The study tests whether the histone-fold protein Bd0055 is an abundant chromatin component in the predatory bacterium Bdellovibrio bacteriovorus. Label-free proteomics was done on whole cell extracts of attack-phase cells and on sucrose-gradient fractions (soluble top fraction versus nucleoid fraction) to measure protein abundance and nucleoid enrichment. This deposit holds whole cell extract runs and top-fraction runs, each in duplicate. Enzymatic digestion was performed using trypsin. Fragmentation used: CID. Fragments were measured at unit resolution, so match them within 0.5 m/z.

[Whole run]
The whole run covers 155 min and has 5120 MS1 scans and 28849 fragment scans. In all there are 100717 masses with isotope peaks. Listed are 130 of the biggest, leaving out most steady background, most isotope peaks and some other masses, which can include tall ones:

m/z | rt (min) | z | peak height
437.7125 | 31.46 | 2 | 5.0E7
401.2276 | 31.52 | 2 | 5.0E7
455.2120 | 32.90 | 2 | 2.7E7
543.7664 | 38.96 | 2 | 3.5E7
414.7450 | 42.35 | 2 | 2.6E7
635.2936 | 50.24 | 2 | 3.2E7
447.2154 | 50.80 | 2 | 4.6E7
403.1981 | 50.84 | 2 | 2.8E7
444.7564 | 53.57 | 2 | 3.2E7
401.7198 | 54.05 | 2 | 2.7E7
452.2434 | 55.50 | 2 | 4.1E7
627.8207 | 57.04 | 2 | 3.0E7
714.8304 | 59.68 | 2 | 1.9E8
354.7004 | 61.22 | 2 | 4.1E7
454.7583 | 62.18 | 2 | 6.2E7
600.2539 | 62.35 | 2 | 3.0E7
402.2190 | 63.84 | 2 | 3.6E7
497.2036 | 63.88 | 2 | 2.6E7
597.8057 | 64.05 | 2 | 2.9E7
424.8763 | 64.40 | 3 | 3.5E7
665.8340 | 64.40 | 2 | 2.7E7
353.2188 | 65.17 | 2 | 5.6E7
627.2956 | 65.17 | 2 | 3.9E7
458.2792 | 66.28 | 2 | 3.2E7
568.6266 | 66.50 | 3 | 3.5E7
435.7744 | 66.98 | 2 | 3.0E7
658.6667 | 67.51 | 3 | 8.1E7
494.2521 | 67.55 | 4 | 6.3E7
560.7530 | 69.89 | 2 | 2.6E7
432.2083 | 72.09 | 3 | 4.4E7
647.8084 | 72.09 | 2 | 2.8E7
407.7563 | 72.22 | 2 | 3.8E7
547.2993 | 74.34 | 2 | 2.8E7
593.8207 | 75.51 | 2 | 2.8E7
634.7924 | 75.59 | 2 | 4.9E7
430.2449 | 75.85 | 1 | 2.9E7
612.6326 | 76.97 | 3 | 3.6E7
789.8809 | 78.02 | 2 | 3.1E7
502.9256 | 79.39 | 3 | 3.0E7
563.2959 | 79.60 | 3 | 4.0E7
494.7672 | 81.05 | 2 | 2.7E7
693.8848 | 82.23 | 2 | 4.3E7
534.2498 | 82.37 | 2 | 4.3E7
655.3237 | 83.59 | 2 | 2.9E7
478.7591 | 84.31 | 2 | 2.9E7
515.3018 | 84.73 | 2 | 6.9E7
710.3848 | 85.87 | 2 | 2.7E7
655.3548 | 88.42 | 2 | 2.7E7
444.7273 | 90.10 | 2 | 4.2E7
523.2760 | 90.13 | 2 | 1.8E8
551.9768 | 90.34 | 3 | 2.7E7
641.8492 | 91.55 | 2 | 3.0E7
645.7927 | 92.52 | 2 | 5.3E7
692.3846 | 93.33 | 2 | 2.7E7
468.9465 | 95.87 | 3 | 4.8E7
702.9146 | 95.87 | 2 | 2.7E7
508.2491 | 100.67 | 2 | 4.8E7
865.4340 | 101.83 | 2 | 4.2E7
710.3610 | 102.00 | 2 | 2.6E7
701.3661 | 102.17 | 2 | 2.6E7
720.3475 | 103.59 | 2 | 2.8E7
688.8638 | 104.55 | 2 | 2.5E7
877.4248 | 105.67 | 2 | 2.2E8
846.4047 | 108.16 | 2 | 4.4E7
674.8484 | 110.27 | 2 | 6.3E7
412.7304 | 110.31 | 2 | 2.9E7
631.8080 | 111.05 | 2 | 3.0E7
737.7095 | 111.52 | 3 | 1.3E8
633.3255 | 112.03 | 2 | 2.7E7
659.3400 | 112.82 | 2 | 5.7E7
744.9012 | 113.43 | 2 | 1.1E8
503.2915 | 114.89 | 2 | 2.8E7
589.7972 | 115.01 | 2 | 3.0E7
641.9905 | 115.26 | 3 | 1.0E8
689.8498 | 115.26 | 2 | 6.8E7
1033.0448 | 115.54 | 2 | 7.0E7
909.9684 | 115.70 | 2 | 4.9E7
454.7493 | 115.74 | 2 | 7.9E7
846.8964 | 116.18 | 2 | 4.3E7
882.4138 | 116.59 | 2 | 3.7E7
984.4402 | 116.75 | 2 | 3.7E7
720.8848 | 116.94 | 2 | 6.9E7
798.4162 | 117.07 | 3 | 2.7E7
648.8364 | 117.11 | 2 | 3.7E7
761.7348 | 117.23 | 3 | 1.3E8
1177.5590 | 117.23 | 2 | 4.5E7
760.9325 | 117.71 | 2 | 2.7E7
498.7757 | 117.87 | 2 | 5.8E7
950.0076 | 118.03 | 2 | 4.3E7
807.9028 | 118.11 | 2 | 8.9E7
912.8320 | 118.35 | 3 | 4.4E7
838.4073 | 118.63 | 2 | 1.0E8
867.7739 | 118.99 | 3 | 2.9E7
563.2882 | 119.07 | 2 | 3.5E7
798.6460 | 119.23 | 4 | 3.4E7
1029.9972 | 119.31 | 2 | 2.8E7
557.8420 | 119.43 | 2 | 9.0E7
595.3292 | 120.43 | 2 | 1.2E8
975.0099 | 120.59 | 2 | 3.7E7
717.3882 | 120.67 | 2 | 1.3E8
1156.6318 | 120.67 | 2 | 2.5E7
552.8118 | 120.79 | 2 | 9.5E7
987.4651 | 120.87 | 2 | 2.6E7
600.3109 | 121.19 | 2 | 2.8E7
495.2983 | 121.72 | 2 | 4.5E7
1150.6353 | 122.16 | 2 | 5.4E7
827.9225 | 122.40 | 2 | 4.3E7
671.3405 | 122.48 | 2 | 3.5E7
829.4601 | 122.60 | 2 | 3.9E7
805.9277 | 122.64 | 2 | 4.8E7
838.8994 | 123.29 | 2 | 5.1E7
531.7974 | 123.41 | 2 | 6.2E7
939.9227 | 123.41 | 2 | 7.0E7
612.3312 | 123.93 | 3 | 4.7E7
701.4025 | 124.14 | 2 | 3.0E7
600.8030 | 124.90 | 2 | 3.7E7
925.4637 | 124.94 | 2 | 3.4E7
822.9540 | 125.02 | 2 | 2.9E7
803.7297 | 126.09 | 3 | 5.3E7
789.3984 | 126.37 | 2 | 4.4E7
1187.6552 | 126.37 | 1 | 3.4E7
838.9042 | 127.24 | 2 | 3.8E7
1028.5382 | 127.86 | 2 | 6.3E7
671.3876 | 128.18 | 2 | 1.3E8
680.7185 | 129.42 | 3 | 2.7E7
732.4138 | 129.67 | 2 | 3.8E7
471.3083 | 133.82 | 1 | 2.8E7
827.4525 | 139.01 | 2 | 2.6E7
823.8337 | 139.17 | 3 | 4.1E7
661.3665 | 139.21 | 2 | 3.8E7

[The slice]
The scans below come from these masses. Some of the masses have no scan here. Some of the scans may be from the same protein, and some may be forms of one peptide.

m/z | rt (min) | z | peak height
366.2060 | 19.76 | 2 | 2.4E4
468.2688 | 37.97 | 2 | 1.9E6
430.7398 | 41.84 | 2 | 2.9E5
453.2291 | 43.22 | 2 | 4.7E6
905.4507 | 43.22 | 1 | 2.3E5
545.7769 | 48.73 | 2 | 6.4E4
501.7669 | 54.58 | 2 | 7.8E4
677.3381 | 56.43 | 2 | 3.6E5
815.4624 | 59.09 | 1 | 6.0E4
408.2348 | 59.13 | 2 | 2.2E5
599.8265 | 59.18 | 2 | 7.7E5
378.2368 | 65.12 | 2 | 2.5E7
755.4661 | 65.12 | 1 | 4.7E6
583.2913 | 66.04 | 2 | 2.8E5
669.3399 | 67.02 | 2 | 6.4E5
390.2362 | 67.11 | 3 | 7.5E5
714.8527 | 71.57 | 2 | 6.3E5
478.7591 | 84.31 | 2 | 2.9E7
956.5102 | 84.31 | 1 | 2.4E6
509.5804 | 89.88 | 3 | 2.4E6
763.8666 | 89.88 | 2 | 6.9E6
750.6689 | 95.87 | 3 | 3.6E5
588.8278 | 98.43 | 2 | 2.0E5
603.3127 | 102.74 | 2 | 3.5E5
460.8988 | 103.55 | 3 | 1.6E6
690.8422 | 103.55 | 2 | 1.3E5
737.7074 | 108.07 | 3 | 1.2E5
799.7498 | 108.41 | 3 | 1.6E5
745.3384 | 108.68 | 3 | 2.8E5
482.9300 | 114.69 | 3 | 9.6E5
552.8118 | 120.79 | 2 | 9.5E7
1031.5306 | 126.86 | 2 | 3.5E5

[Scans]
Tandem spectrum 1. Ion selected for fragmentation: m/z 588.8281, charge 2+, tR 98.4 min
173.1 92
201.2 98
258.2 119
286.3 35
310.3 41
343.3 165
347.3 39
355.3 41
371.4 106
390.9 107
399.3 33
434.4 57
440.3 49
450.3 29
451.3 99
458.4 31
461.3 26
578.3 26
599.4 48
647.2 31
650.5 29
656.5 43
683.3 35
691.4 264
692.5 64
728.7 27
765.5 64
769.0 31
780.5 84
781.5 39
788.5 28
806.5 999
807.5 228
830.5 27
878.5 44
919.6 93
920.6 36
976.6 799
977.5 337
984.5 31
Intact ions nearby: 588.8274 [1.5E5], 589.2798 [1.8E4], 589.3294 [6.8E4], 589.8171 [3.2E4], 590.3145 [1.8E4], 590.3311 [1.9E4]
Peak identities: 173.1 a2 | 201.2 b2 | 258.2 b3 | 343.3 a4 | 347.3 y3 | 371.4 b4 | 434.4 y4 | 451.3 y9-H2O(2+) | 458.4 a5 | 578.3 y6 | 599.4 b6 | 656.5 b7 | 691.4 y7 | 692.5 y7 iso1 | 788.5 y8-H2O | 806.5 y8 | 807.5 y8 iso1 | 830.5 b9 | 919.6 y9 | 920.6 y9 iso1 | 976.6 y10 | 977.5 y10 iso1
Sequences that fit:
* SLGIDIGSSSIK, confident, 99%
Source protein: Putative type 4 fimbrial biogenesis protein PilM (pilM, Q6MMP1)

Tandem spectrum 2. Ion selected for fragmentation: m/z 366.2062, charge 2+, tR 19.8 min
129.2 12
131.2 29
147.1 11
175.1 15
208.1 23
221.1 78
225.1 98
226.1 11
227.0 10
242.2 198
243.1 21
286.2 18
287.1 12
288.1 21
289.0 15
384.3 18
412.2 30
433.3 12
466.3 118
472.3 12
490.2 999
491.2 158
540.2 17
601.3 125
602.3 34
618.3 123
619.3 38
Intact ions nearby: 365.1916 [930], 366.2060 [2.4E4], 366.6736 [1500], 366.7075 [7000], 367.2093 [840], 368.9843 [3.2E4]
Peak identities: 147.1 y1 | 208.1 y5-H2O(2+) | 225.1 b2-NH3 | 242.2 b2 | 490.2 y6 | 491.2 y6 iso1 | 601.3 y7-NH3 | 602.3 y7-NH3 iso1 | 618.3 y7 | 619.3 y7 iso1
Sequences that fit:
* IQGSGAAK, confident, 99%
Source protein: Large ribosomal subunit protein bL19 (rplS, Q6ML99)

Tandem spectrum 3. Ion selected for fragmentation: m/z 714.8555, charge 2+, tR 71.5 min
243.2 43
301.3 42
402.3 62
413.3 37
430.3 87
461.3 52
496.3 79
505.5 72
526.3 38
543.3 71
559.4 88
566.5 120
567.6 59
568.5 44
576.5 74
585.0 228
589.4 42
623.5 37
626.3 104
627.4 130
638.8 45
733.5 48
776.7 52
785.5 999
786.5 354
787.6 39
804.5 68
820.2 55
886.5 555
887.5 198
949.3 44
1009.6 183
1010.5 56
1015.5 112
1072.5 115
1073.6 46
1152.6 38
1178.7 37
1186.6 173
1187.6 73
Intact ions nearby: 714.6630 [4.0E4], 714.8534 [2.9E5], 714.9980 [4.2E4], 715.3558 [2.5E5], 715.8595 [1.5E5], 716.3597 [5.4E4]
Peak identities: 243.2 b2 | 413.3 y4-NH3 | 430.3 y4 | 526.3 b5-NH3 | 543.3 b5 | 559.4 y5 | 585.0 y11-H2O(2+) | 626.3 b6-H2O | 627.4 b6-NH3 | 785.5 y7 | 786.5 y7 iso1 | 886.5 y8 | 887.5 y8 iso1 | 1015.5 y9 | 1072.5 y10 | 1073.6 y10 iso1 | 1186.6 y11 | 1187.6 y11 iso1
Sequences that fit:
* IENGETPEEALAR, confident, 99%
Source protein: 8-oxo-dGTP diphosphatase (mutT, Q6MPX4)

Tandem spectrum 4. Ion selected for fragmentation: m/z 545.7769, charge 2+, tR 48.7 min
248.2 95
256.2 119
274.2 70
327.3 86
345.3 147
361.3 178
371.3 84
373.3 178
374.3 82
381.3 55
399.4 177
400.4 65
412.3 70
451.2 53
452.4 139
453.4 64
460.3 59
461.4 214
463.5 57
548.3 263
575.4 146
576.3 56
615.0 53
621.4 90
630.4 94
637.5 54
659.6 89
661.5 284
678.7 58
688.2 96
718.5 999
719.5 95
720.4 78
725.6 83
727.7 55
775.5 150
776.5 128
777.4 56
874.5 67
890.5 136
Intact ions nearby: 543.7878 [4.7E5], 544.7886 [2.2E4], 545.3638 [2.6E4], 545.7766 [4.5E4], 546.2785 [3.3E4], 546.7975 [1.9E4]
Peak identities: 256.2 b3-H2O | 274.2 b3 | 345.3 a4 | 373.3 b4 | 374.3 y3 | 412.3 b5-H2O | 461.4 y4 | 548.3 y5 | 630.4 b7 | 661.5 y6 | 718.5 y7 | 719.5 y7 iso1 | 874.5 y9
Sequences that fit:
* DTGVGISSAQR, confident, 99%
Source protein: histidine kinase (Bd0584, Q6MQ95)

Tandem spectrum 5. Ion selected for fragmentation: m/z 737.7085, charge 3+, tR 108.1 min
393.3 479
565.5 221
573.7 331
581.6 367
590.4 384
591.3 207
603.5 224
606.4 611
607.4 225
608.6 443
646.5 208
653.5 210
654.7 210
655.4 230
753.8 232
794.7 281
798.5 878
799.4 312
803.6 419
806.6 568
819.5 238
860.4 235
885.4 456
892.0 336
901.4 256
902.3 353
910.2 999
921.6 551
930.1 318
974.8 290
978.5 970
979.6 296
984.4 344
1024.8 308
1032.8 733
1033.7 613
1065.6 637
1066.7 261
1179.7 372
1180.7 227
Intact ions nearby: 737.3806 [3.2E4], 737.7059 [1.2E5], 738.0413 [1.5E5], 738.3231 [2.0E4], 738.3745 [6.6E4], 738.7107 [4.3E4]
Peak identities: 393.3 y3 | 573.7 b10(2+) | 590.4 y11(2+) | 606.4 y5 | 607.4 y5 iso1 | 653.5 b6-NH3 | 753.8 b14(2+) | 794.7 b15-H2O(2+) | 798.5 b7 | 799.4 b7 iso1 | 803.6 b15(2+) | 806.6 y7 | 860.4 b16(2+) | 885.4 y16(2+) or b8 | 910.2 b17(2+) | 921.6 y8 | 974.8 b18-H2O(2+) | 978.5 y9 | 979.6 y9 iso1 | 1065.6 y10 | 1066.7 y10 iso1 | 1179.7 y11 | 1180.7 y11 iso1
Sequences that fit:
* AANK[+58.0055]NIQSFNSGDTVNVFVK, likely, 65%
Source protein: Large ribosomal subunit protein bL19 (rplS, Q6ML99), if the peptide is right

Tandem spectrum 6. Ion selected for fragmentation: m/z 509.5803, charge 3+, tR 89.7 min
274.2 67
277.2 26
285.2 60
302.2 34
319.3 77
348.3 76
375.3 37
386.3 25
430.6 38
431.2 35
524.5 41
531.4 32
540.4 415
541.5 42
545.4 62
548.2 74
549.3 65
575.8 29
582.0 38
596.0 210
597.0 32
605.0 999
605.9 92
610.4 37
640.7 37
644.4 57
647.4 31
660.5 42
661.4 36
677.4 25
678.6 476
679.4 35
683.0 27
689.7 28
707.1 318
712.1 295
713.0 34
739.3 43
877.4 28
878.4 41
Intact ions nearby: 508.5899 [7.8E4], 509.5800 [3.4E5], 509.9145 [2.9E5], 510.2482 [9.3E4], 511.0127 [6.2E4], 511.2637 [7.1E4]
Peak identities: 302.2 b3-NH3 | 319.3 b3 | 348.3 y3 | 540.4 y9(2+) | 596.0 y10-H2O(2+) | 605.0 y10(2+) | 610.4 y5 | 678.6 y11(2+) | 707.1 y12(2+) | 739.3 y6
Sequences that fit:
* NGFEALREFDSNK, confident, 99%
Source protein: EF-hand domain-containing protein (Bd2723, Q6MJP7)

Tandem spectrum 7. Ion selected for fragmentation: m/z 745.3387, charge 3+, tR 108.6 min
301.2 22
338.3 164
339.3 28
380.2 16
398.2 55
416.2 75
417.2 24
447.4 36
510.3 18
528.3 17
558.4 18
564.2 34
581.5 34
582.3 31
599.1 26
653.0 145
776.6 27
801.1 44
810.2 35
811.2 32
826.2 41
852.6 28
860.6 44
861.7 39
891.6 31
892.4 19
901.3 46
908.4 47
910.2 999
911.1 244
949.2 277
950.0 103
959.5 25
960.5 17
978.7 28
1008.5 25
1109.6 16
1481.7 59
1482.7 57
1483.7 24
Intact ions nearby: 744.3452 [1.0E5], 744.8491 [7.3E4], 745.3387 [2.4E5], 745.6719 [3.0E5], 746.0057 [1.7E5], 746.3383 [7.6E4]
Peak identities: 338.3 y2 | 398.2 b3-H2O | 416.2 b3 | 417.2 b3 iso1 | 653.0 y16(3+) | 776.6 b13(2+) | 826.2 b14(2+) | 852.6 y14-H2O(2+) | 891.6 b15(2+) | 910.2 y15(2+) | 949.2 b16(2+) | 959.5 y7 | 960.5 y7 iso1 | 978.7 y16(2+)
Sequences that fit:
* DYHPTAFGRDDIYVMDYR, confident, 99%
Source protein: Dipeptide transport system permease protein (dppC, Q6MQU7)

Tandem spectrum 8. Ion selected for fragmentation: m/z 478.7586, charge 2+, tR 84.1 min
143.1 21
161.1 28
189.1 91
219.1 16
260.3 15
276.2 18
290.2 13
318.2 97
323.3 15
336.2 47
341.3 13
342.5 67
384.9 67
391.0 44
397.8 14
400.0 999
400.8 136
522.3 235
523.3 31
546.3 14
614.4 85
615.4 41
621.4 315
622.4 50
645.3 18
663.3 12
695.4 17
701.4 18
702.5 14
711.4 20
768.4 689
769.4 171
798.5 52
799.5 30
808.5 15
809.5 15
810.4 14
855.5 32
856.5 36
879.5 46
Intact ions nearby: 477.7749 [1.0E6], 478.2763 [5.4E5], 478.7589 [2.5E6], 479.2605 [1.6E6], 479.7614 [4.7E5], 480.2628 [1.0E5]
Peak identities: 161.1 a2 | 189.1 b2 | 276.2 y2 | 318.2 b3-H2O | 336.2 b3 | 384.9 y6(2+) | 522.3 y4 | 523.3 y4 iso1 | 621.4 y5 | 622.4 y5 iso1 | 663.3 b6-H2O | 768.4 y6 | 769.4 y6 iso1
Sequences that fit:
* STFVFVEK, confident, 99%
Source protein: EF-hand domain-containing protein (Bd2723, Q6MJP7)

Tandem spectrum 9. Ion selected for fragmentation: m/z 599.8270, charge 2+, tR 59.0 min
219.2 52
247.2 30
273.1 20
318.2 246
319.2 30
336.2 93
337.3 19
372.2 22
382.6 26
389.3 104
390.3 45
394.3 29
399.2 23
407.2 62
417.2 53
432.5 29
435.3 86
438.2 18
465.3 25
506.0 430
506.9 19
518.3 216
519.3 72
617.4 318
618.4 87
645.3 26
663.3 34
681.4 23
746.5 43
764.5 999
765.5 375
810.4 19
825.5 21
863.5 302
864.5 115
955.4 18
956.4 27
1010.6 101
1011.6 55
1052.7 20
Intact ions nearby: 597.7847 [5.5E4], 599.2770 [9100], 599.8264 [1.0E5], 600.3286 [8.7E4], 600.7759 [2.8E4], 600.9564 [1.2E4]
Relative to scan 8, this peptide measures about 242.14 Da heavier. The peaks in common include that scan's b3. Moved by the same mass, divided by the ion's charge: scan 8's y2 to 518.3 (y4 here), y4 to 764.5 (y6 here), y5 to 863.5 (y7 here), y6 to 1010.6 (y8 here), y6(2+) to 506.0 (y8(2+) here).
Peak identities: 318.2 b3-H2O | 336.2 b3 | 372.2 y3-NH3 | 389.3 y3 | 407.2 a4 | 417.2 b4-H2O | 432.5 y7(2+) | 435.3 b4 | 506.0 y8(2+) | 518.3 y4 | 519.3 y4 iso1 | 617.4 y5 | 618.4 y5 iso1 | 663.3 b6-H2O | 681.4 b6 | 746.5 y6-H2O | 764.5 y6 | 765.5 y6 iso1 | 810.4 b7 | 863.5 y7 | 864.5 y7 iso1 | 1010.6 y8 | 1011.6 y8 iso1 | 1052.7 b9
Sequences that fit:
* STFVFVEK[+57.0215]GK, likely, 70%
Source protein: EF-hand domain-containing protein (Bd2723, Q6MJP7), if the peptide is right

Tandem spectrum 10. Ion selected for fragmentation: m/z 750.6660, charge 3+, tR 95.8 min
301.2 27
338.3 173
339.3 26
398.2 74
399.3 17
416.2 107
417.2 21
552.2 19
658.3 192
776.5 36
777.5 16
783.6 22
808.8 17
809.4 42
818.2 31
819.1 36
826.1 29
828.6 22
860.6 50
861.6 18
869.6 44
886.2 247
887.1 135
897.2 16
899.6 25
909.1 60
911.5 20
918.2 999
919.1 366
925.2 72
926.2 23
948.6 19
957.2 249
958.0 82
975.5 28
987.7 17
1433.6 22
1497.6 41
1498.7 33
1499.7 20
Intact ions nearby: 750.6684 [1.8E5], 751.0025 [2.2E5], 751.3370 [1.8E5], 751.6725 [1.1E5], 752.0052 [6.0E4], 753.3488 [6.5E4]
Against scan 7, the neutral mass is about 15.98 Da heavier. Shared peaks include that scan's b3, b13(2+), b14(2+) and y2. Shifted by that mass, divided by the ion's charge: scan 7's b15(2+) to 899.6, b16(2+) to 957.2, y7 to 975.5, y15(2+) to 918.2, y16(3+) to 658.3.
Peak identities: 338.3 y2 | 398.2 b3-H2O | 399.3 b3-H2O iso1 | 416.2 b3 | 417.2 b3 iso1 | 658.3 y16(3+) | 776.5 b13(2+) | 783.6 y12(2+) | 819.1 y13(2+) | 826.1 b14(2+) | 860.6 y14-H2O(2+) | 869.6 y14(2+) | 899.6 b15(2+) | 909.1 y15-H2O(2+) | 918.2 y15(2+) | 957.2 b16(2+) | 975.5 y7
Sequences that fit:
* DYHPTAFGRDDIYVM[+15.9949]DYR, confident, 99%
Source protein: Dipeptide transport system permease protein (dppC, Q6MQU7)

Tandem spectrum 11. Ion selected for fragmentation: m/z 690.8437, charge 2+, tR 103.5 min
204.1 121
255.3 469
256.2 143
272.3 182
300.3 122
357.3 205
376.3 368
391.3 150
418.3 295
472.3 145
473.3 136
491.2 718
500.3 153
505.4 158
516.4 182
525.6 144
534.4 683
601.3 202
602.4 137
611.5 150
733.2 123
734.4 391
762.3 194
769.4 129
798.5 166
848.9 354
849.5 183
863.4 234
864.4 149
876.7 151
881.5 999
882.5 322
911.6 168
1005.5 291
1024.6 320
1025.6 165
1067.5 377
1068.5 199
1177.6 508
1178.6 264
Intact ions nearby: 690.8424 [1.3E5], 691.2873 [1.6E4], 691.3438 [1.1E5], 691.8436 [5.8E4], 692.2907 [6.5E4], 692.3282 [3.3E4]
Peak identities: 204.1 y2 | 376.3 y4 | 472.3 a4 | 491.2 y5 | 500.3 b4 | 534.4 y9(2+) | 601.3 y6-H2O | 734.4 y7 | 762.3 b6 | 863.4 y8-H2O | 881.5 y8 | 882.5 y8 iso1 | 1005.5 b8 | 1067.5 y9 | 1068.5 y9 iso1 | 1177.6 b10 | 1178.6 b10 iso1
Sequences that fit:
* LSLWFDKN[+0.9840]GDGK, confident, 99%
Source protein: EF-hand domain-containing protein (Bd2723, Q6MJP7)

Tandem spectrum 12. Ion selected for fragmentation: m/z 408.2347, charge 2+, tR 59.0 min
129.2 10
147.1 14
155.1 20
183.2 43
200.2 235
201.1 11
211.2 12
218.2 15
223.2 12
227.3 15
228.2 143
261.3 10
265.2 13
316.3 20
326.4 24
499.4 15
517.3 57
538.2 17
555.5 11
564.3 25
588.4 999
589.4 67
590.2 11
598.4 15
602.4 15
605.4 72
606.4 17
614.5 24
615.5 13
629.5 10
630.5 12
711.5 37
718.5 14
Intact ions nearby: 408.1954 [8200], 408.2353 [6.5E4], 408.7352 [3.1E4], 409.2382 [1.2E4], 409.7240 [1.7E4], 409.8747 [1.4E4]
Peak identities: 200.2 a2 or y2-H2O | 228.2 b2 | 517.3 y5 | 588.4 y6 | 589.4 y6 iso1
Sequences that fit:
* NIADAIAK, probable, 95%
Source protein: Putative type 4 fimbrial biogenesis protein PilM (pilM, Q6MMP1)

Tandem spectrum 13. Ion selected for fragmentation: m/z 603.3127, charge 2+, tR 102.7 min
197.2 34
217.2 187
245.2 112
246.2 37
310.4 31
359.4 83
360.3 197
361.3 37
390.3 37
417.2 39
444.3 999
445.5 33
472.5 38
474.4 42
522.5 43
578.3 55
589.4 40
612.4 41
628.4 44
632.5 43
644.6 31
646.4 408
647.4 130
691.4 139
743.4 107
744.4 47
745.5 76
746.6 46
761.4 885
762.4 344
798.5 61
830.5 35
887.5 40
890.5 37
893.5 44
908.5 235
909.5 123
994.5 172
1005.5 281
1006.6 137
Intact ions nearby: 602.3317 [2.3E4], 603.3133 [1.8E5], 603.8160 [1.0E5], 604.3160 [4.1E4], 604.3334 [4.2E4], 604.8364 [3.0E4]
Peak identities: 246.2 y2 | 359.4 y3 | 628.4 y6-H2O | 646.4 y6 | 647.4 y6 iso1 | 743.4 y7-H2O | 761.4 y7 | 762.4 y7 iso1 | 890.5 y8-H2O | 908.5 y8 | 909.5 y8 iso1 | 1005.5 y9 | 1006.6 y9 iso1
Sequences that fit:
* ISPFDGTELAR, confident, 99%
Source protein: 2-hydroxymuconic semialdehyde dehydrogenase (Bd0581, Q6MQ98)

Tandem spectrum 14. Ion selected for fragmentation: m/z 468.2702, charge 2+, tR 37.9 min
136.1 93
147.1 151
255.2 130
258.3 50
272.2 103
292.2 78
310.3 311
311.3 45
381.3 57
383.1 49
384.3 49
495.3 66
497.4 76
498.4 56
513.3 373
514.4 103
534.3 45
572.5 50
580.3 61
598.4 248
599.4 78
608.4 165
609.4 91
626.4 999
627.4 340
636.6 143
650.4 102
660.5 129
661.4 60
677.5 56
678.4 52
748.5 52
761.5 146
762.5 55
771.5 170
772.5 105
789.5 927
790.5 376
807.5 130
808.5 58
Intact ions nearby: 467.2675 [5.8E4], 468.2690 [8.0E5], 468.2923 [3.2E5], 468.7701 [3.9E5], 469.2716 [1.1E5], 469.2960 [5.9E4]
Peak identities: 136.1 imm. Y | 147.1 y1 | 258.3 a2 | 292.2 y2-H2O | 310.3 y2 | 495.3 b4-H2O | 513.3 b4 | 514.4 b4 iso1 | 534.3 y4-NH3 | 598.4 a5 | 608.4 b5-H2O | 626.4 b5 | 627.4 b5 iso1 | 650.4 y5 | 761.5 a6 | 771.5 b6-H2O | 772.5 b6-H2O iso1 | 789.5 b6 | 790.5 b6 iso1
Sequences that fit:
* ERVQLYK, confident, 99%
Source protein: Large ribosomal subunit protein bL19 (rplS, Q6ML99)

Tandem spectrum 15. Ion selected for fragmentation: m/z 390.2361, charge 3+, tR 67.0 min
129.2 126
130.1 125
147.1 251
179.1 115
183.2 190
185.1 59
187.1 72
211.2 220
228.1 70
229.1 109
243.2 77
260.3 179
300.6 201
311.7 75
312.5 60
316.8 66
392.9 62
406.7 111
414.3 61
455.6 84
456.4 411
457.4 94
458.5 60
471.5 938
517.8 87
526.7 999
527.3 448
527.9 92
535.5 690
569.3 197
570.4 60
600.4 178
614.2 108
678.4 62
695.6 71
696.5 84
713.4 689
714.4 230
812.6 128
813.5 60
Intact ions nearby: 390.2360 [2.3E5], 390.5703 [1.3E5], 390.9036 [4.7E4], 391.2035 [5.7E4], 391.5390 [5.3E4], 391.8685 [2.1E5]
Peak identities: 129.2 y1-H2O | 147.1 y1 | 179.1 y3(2+) | 211.2 b2-NH3 | 228.1 b2 | 243.2 y2-NH3 | 260.3 y2 | 300.6 b5(2+) | 406.7 b7(2+) | 414.3 b3 | 455.6 b8(2+) | 456.4 y4 | 457.4 y4 iso1 | 471.5 y8(2+) | 535.5 y9(2+) | 569.3 y5 | 570.4 y5 iso1 | 600.4 b5 | 713.4 b6 | 714.4 b6 iso1 | 812.6 b7 | 813.5 b7 iso1
Sequences that fit:
* VQK[+58.0055]GELVPLK, possible, 60%
Source protein: EF-hand domain-containing protein (Bd2723, Q6MJP7), if the peptide is right

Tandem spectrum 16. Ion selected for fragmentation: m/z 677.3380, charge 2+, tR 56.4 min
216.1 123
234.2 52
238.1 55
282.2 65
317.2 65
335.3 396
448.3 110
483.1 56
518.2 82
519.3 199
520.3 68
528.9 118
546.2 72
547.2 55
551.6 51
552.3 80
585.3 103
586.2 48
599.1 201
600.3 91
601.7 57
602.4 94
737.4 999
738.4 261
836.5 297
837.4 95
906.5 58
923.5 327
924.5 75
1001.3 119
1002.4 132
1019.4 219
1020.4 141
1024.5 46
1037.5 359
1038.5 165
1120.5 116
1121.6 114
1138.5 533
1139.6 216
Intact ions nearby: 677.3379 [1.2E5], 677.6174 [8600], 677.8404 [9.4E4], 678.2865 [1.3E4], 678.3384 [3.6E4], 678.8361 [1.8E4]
Peak identities: 216.1 b2 | 234.2 y2 | 335.3 y3 | 448.3 y4 | 518.2 b5 | 519.3 y5 | 520.3 y5 iso1 | 737.4 y7 | 738.4 y7 iso1 | 836.5 y8 | 837.4 y8 iso1 | 923.5 y9 | 924.5 y9 iso1 | 1002.4 b10-NH3 | 1019.4 b10 | 1020.4 b10 iso1 | 1037.5 y10 | 1038.5 y10 iso1 | 1120.5 b11 | 1138.5 y11 | 1139.6 y11 iso1
Sequences that fit:
* SQTNSVAM[+15.9949]AITSK, confident, 99%
Source protein: ATP synthase subunit b (atpF, Q6MGM2)

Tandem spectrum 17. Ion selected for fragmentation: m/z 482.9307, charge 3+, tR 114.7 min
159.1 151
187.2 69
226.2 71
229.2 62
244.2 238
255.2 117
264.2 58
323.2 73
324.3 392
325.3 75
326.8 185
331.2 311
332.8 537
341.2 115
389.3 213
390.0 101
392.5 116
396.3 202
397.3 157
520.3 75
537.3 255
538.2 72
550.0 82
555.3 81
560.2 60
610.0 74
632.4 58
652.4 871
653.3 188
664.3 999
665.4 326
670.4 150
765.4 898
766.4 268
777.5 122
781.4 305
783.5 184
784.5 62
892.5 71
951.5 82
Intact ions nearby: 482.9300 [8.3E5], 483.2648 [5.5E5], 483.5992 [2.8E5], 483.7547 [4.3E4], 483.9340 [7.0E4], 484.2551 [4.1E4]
Peak identities: 159.1 imm. W | 187.2 b2 | 226.2 y2-H2O | 244.2 y2 | 326.8 b6-H2O(2+) | 331.2 y3 | 332.8 y5(2+) | 389.3 y6(2+) | 392.5 b7(2+) | 537.3 b5-H2O | 538.2 b5-H2O iso1 | 550.0 b9-H2O(2+) | 555.3 b5 | 652.4 b6-H2O | 653.3 b6-H2O iso1 | 664.3 y5 | 665.4 y5 iso1 | 670.4 b6 | 765.4 b7-H2O | 766.4 b7-H2O iso1 | 777.5 y6 | 783.5 b7 | 784.5 b7 iso1 | 892.5 y7 | 951.5 b8-H2O
Sequences that fit:
* EGRVIDLWFSPK, confident, 99%
Source protein: EF-hand domain-containing protein (Bd2723, Q6MJP7)

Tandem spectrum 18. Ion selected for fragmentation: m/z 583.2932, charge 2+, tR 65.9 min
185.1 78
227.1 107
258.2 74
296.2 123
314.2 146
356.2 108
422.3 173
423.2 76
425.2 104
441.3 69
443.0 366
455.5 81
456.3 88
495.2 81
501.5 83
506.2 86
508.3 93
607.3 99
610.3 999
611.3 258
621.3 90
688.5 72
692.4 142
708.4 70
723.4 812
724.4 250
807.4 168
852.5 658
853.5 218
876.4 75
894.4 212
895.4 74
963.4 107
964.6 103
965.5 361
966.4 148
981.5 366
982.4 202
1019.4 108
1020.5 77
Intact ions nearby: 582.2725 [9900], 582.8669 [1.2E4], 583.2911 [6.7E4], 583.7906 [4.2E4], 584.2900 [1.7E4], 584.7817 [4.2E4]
Peak identities: 456.3 y4-H2O or b5-H2O | 621.3 y5 | 692.4 y6 | 807.4 y7 | 876.4 y8-H2O | 894.4 y8 | 895.4 y8 iso1 | 965.5 y9 | 966.4 y9 iso1 | 1019.4 b10 | 1020.5 b10 iso1
Sequences that fit:
* VTASDAM[+15.9949]DVIK, probable, 90%
* SPEELSTFQK, unlikely, 5%
Source protein: 2-hydroxymuconic semialdehyde dehydrogenase (Bd0581, Q6MQ98)

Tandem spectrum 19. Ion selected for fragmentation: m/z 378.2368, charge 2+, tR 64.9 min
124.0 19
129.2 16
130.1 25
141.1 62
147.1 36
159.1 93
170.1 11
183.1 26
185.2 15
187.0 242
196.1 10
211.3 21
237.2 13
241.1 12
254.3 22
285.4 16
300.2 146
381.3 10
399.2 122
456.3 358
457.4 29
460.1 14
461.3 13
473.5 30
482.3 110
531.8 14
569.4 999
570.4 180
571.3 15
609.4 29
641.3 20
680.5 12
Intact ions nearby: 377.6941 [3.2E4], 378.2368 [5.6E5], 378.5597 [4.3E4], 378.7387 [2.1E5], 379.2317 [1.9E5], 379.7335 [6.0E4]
Peak identities: 130.1 y1-NH3 | 147.1 y1 | 159.1 a2 | 187.0 b2 | 300.2 b3 | 399.2 b4 | 456.3 y4 | 457.4 y4 iso1 | 569.4 y5 | 570.4 y5 iso1 | 609.4 b6
Sequences that fit:
* GELVPLK, probable, 95%
Source protein: EF-hand domain-containing protein (Bd2723, Q6MJP7)

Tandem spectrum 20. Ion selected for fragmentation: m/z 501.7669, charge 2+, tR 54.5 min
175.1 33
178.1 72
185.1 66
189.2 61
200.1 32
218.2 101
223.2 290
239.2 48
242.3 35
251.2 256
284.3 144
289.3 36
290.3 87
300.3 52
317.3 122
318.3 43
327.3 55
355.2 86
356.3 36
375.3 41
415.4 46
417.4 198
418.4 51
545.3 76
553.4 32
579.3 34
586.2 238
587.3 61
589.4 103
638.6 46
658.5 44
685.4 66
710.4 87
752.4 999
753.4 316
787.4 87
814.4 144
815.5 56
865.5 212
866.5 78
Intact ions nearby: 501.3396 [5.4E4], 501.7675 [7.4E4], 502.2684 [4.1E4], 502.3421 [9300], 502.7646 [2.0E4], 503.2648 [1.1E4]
Peak identities: none made
Sequences that fit: no peptide assigned

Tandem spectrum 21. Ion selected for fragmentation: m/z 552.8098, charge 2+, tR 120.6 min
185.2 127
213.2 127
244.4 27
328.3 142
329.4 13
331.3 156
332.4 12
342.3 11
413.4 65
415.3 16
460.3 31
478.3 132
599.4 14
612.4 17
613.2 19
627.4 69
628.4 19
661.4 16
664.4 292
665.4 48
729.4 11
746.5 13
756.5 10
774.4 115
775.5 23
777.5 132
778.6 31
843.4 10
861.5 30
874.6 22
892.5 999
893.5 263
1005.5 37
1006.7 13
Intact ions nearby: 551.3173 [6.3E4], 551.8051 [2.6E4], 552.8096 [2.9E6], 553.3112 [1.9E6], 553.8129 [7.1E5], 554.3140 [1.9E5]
Compared with scan 17, this peptide measures about 342.17 Da lighter. Recurring here: scan 17's y2, y3, y5, y6 and y7. Moved by the same mass: scan 17's b5 to 213.2 (b2 here), b6 to 328.3 (b3 here).
Peak identities: 185.2 a2 | 213.2 b2 | 244.4 y2 | 328.3 b3 | 331.3 y3 | 413.4 a4 | 460.3 y4-H2O | 478.3 y4 | 627.4 b5 | 628.4 b5 iso1 | 664.4 y5 | 665.4 y5 iso1 | 774.4 b6 | 775.5 b6 iso1 | 777.5 y6 | 778.6 y6 iso1 | 861.5 b7 | 874.6 y7-H2O | 892.5 y7 | 893.5 y7 iso1 | 1005.5 y8 | 1006.7 y8 iso1
Sequences that fit:
* VIDLWFSPK, confident, 99%
Source protein: EF-hand domain-containing protein (Bd2723, Q6MJP7)

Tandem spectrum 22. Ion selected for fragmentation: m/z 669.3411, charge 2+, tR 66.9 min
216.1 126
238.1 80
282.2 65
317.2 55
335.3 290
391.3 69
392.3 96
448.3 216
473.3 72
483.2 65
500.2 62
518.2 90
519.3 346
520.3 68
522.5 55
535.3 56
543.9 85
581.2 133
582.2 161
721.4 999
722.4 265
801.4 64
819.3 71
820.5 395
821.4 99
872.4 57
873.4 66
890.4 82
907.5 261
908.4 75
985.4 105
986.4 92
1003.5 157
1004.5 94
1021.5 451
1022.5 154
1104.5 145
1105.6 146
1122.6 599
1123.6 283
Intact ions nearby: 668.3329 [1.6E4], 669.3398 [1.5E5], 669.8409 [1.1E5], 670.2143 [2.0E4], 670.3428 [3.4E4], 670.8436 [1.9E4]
Compared with scan 16, the neutral mass is about 15.99 Da lighter. Recurring here: scan 16's b2, b5, y3, y4 and y5. Shifted by that mass: that scan's b10 to 1003.5, b11 to 1104.5, y7 to 721.4, y8 to 820.5, y9 to 907.5.
Peak identities: 216.1 b2 | 335.3 y3 | 448.3 y4 | 500.2 b5-H2O | 518.2 b5 | 519.3 y5 | 520.3 y5 iso1 | 721.4 y7 | 722.4 y7 iso1 | 801.4 b8-H2O | 819.3 b8 | 820.5 y8 | 821.4 y8 iso1 | 872.4 b9-H2O | 873.4 b9-NH3 | 890.4 b9 | 907.5 y9 | 908.4 y9 iso1 | 985.4 b10-H2O | 1003.5 b10 | 1021.5 y10 | 1022.5 y10 iso1 | 1104.5 b11 | 1105.6 y11-NH3 | 1122.6 y11 | 1123.6 y11 iso1
Sequences that fit:
* SQTNSVAMAITSK, confident, 99%
Source protein: ATP synthase subunit b (atpF, Q6MGM2)

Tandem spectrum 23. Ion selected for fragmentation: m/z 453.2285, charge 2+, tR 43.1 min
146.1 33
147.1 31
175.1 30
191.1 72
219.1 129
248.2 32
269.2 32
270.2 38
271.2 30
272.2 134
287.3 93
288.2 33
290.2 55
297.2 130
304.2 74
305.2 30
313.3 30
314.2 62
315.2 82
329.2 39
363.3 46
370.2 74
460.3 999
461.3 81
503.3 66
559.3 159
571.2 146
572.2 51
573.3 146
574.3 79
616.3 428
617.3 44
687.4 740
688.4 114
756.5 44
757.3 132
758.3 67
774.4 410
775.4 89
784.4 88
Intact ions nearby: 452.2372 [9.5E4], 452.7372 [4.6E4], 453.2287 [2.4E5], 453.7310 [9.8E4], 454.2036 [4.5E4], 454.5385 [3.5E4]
Peak identities: 175.1 y1 | 191.1 a2 | 219.1 b2 | 272.2 b3-H2O | 290.2 b3 | 304.2 y2 | 329.2 b4-H2O | 460.3 y4 | 461.3 y4 iso1 | 503.3 b6 | 559.3 y5 | 616.3 y6 | 617.3 y6 iso1 | 687.4 y7 | 688.4 y7 iso1 | 756.5 y8-H2O | 757.3 y8-NH3 | 758.3 y8-NH3 iso1 | 774.4 y8 | 775.4 y8 iso1
Sequences that fit:
* MSAGVGVER, confident, 99%
Source protein: Large ribosomal subunit protein bL19 (rplS, Q6ML99)

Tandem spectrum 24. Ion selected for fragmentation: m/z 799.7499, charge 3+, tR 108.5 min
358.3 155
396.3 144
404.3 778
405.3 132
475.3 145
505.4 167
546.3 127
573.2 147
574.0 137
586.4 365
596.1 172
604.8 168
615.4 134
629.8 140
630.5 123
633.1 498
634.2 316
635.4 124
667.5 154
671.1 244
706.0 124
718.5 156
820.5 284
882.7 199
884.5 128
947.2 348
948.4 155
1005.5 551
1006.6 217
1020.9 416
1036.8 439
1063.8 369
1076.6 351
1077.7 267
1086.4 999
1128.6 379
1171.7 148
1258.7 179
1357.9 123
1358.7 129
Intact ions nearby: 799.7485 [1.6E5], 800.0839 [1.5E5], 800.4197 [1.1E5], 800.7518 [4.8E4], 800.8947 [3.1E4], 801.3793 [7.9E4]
Peak identities: 358.3 y4 | 505.4 y5 | 604.8 b11(2+) | 629.8 y17(3+) or y12-H2O(2+) | 667.5 b6 | 820.5 y7 | 882.7 b16(2+) | 947.2 b17(2+) | 1005.5 y9 | 1006.6 y9 iso1 | 1020.9 b18(2+) | 1036.8 y19(2+) | 1076.6 y10 | 1077.7 y10 iso1 | 1086.4 y20(2+) | 1171.7 y11-H2O | 1258.7 y12-H2O
Sequences that fit:
* ILVGQRPENNSLAGQWEFPGGK, confident, 99%
Source protein: 8-oxo-dGTP diphosphatase (mutT, Q6MPX4)

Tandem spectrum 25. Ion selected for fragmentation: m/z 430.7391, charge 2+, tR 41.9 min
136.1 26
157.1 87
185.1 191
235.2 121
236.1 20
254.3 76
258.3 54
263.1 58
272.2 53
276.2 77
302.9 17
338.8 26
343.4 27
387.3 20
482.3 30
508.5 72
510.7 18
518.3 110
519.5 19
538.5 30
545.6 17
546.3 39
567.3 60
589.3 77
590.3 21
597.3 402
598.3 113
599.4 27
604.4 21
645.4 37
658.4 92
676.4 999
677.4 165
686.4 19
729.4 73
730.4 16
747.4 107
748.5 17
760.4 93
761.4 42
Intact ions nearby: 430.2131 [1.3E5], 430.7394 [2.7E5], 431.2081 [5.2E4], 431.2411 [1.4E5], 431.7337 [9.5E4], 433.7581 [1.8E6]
Peak identities: 157.1 a2 | 185.1 b2 | 254.3 b3-H2O | 272.2 b3 | 276.2 y2 | 338.8 y6(2+) | 387.3 y3-H2O | 518.3 y4 | 519.5 y4 iso1 | 567.3 b6-H2O | 589.3 y5 | 590.3 y5 iso1 | 658.4 y6-H2O | 676.4 y6 | 677.4 y6 iso1 | 729.4 y7-H2O | 747.4 y7 | 748.5 y7 iso1
Sequences that fit:
* LASALEEK, confident, 99%
Source protein: 2-hydroxymuconic semialdehyde dehydrogenase (Bd0581, Q6MQ98)

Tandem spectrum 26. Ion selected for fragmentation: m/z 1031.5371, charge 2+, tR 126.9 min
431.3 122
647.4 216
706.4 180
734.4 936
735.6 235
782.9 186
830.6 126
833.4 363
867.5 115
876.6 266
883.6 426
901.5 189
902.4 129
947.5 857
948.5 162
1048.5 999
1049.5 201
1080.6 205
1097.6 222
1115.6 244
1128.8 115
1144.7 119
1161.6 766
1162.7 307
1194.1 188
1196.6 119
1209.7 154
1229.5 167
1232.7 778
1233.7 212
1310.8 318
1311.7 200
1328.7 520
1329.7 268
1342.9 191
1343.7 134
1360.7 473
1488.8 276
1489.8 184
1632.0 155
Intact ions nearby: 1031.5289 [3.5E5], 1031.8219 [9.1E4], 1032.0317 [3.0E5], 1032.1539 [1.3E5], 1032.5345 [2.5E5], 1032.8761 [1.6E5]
Peak identities: 431.3 y4 | 647.4 y6 | 734.4 y7 | 830.6 b7 | 833.4 y8 | 883.6 b8-H2O | 901.5 b8 or y17(2+) | 947.5 y9 | 948.5 y9 iso1 | 1048.5 y10 | 1049.5 y10 iso1 | 1097.6 b10-H2O | 1115.6 b10 | 1161.6 y11 | 1162.7 y11 iso1 | 1229.5 b11 | 1232.7 y12 | 1233.7 y12 iso1 | 1310.8 b12-H2O | 1328.7 b12 | 1329.7 b12 iso1 | 1343.7 y13-NH3 | 1360.7 y13 | 1488.8 y14 | 1489.8 y14 iso1 | 1632.0 b15
Sequences that fit:
* EMSLLQQALTNVSTDGQVK, probable, 90%
Source protein: Putative type 4 fimbrial biogenesis protein PilM (pilM, Q6MMP1)

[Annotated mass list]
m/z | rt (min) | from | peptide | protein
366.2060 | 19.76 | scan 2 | IQGSGAAK | rplS
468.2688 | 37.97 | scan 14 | ERVQLYK | rplS
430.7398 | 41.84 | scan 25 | LASALEEK | 2-hydroxymuconic semialdehyde dehydrogenase (Q6MQ98)
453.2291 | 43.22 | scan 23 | MSAGVGVER | rplS
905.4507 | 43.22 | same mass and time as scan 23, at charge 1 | MSAGVGVER | rplS
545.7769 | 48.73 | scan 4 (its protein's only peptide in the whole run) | DTGVGISSAQR | histidine kinase (Q6MQ95) (rests on one peptide)
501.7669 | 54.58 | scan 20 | no label | -
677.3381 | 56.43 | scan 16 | SQTNSVAM[+15.9949]AITSK | atpF
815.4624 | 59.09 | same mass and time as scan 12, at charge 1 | NIADAIAK | pilM
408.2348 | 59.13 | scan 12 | NIADAIAK | pilM
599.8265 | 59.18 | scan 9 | STFVFVEK[+57.0215]GK (uncertain) | EF-hand domain-containing protein (Q6MJP7), if the peptide is right
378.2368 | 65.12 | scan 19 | GELVPLK | EF-hand domain-containing protein (Q6MJP7)
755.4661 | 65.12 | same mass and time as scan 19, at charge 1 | GELVPLK | EF-hand domain-containing protein (Q6MJP7)
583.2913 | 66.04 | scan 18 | VTASDAM[+15.9949]DVIK | 2-hydroxymuconic semialdehyde dehydrogenase (Q6MQ98)
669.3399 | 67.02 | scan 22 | SQTNSVAMAITSK | atpF
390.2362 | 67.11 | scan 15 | VQK[+58.0055]GELVPLK (uncertain) | EF-hand domain-containing protein (Q6MJP7), if the peptide is right
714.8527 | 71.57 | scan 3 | IENGETPEEALAR | mutT
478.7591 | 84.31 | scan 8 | STFVFVEK | EF-hand domain-containing protein (Q6MJP7)
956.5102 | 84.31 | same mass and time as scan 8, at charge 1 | STFVFVEK | EF-hand domain-containing protein (Q6MJP7)
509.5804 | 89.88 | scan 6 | NGFEALREFDSNK | EF-hand domain-containing protein (Q6MJP7)
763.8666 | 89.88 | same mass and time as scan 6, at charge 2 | NGFEALREFDSNK | EF-hand domain-containing protein (Q6MJP7)
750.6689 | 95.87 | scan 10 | DYHPTAFGRDDIYVM[+15.9949]DYR | dppC
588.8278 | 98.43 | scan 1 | SLGIDIGSSSIK | pilM
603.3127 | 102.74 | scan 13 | ISPFDGTELAR | 2-hydroxymuconic semialdehyde dehydrogenase (Q6MQ98)
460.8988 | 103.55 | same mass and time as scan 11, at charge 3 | LSLWFDKN[+0.9840]GDGK | EF-hand domain-containing protein (Q6MJP7)
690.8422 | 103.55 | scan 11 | LSLWFDKN[+0.9840]GDGK | EF-hand domain-containing protein (Q6MJP7)
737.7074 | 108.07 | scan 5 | AANK[+58.0055]NIQSFNSGDTVNVFVK (uncertain) | rplS, if the peptide is right
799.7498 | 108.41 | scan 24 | ILVGQRPENNSLAGQWEFPGGK | mutT
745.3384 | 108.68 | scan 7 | DYHPTAFGRDDIYVMDYR | dppC
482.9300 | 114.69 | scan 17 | EGRVIDLWFSPK | EF-hand domain-containing protein (Q6MJP7)
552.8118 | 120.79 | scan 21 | VIDLWFSPK | EF-hand domain-containing protein (Q6MJP7)
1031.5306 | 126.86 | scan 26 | EMSLLQQALTNVSTDGQVK | pilM

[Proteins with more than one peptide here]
- Scans 1, 12 and 26: 3 peptides of Putative type 4 fimbrial biogenesis protein PilM (pilM, Q6MMP1). These scans cover residues 105-116, 324-331 and 609-627 of its 657 residues.
- Scans 2, 14 and 23: 3 peptides of Large ribosomal subunit protein bL19 (rplS, Q6ML99). These scans cover residues 41-47, 53-60 and 67-75 of its 123 residues. Scan 5 may belong here too.
- Scans 3 and 24: 2 peptides of 8-oxo-dGTP diphosphatase (mutT, Q6MPX4). These scans cover residues 35-69 of its 153 residues.
- Scans 6, 8, 11, 17, 19 and 21: 6 peptides of EF-hand domain-containing protein (Bd2723, Q6MJP7). These scans cover residues 284-296, 310-321, 325-331, 359-366 and 371-382 of its 384 residues. Scans 9 and 15 may belong here too.
- Scans 13, 18 and 25: 3 peptides of 2-hydroxymuconic semialdehyde dehydrogenase (Bd0581, Q6MQ98). These scans cover residues 23-44 and 71-78 of its 461 residues.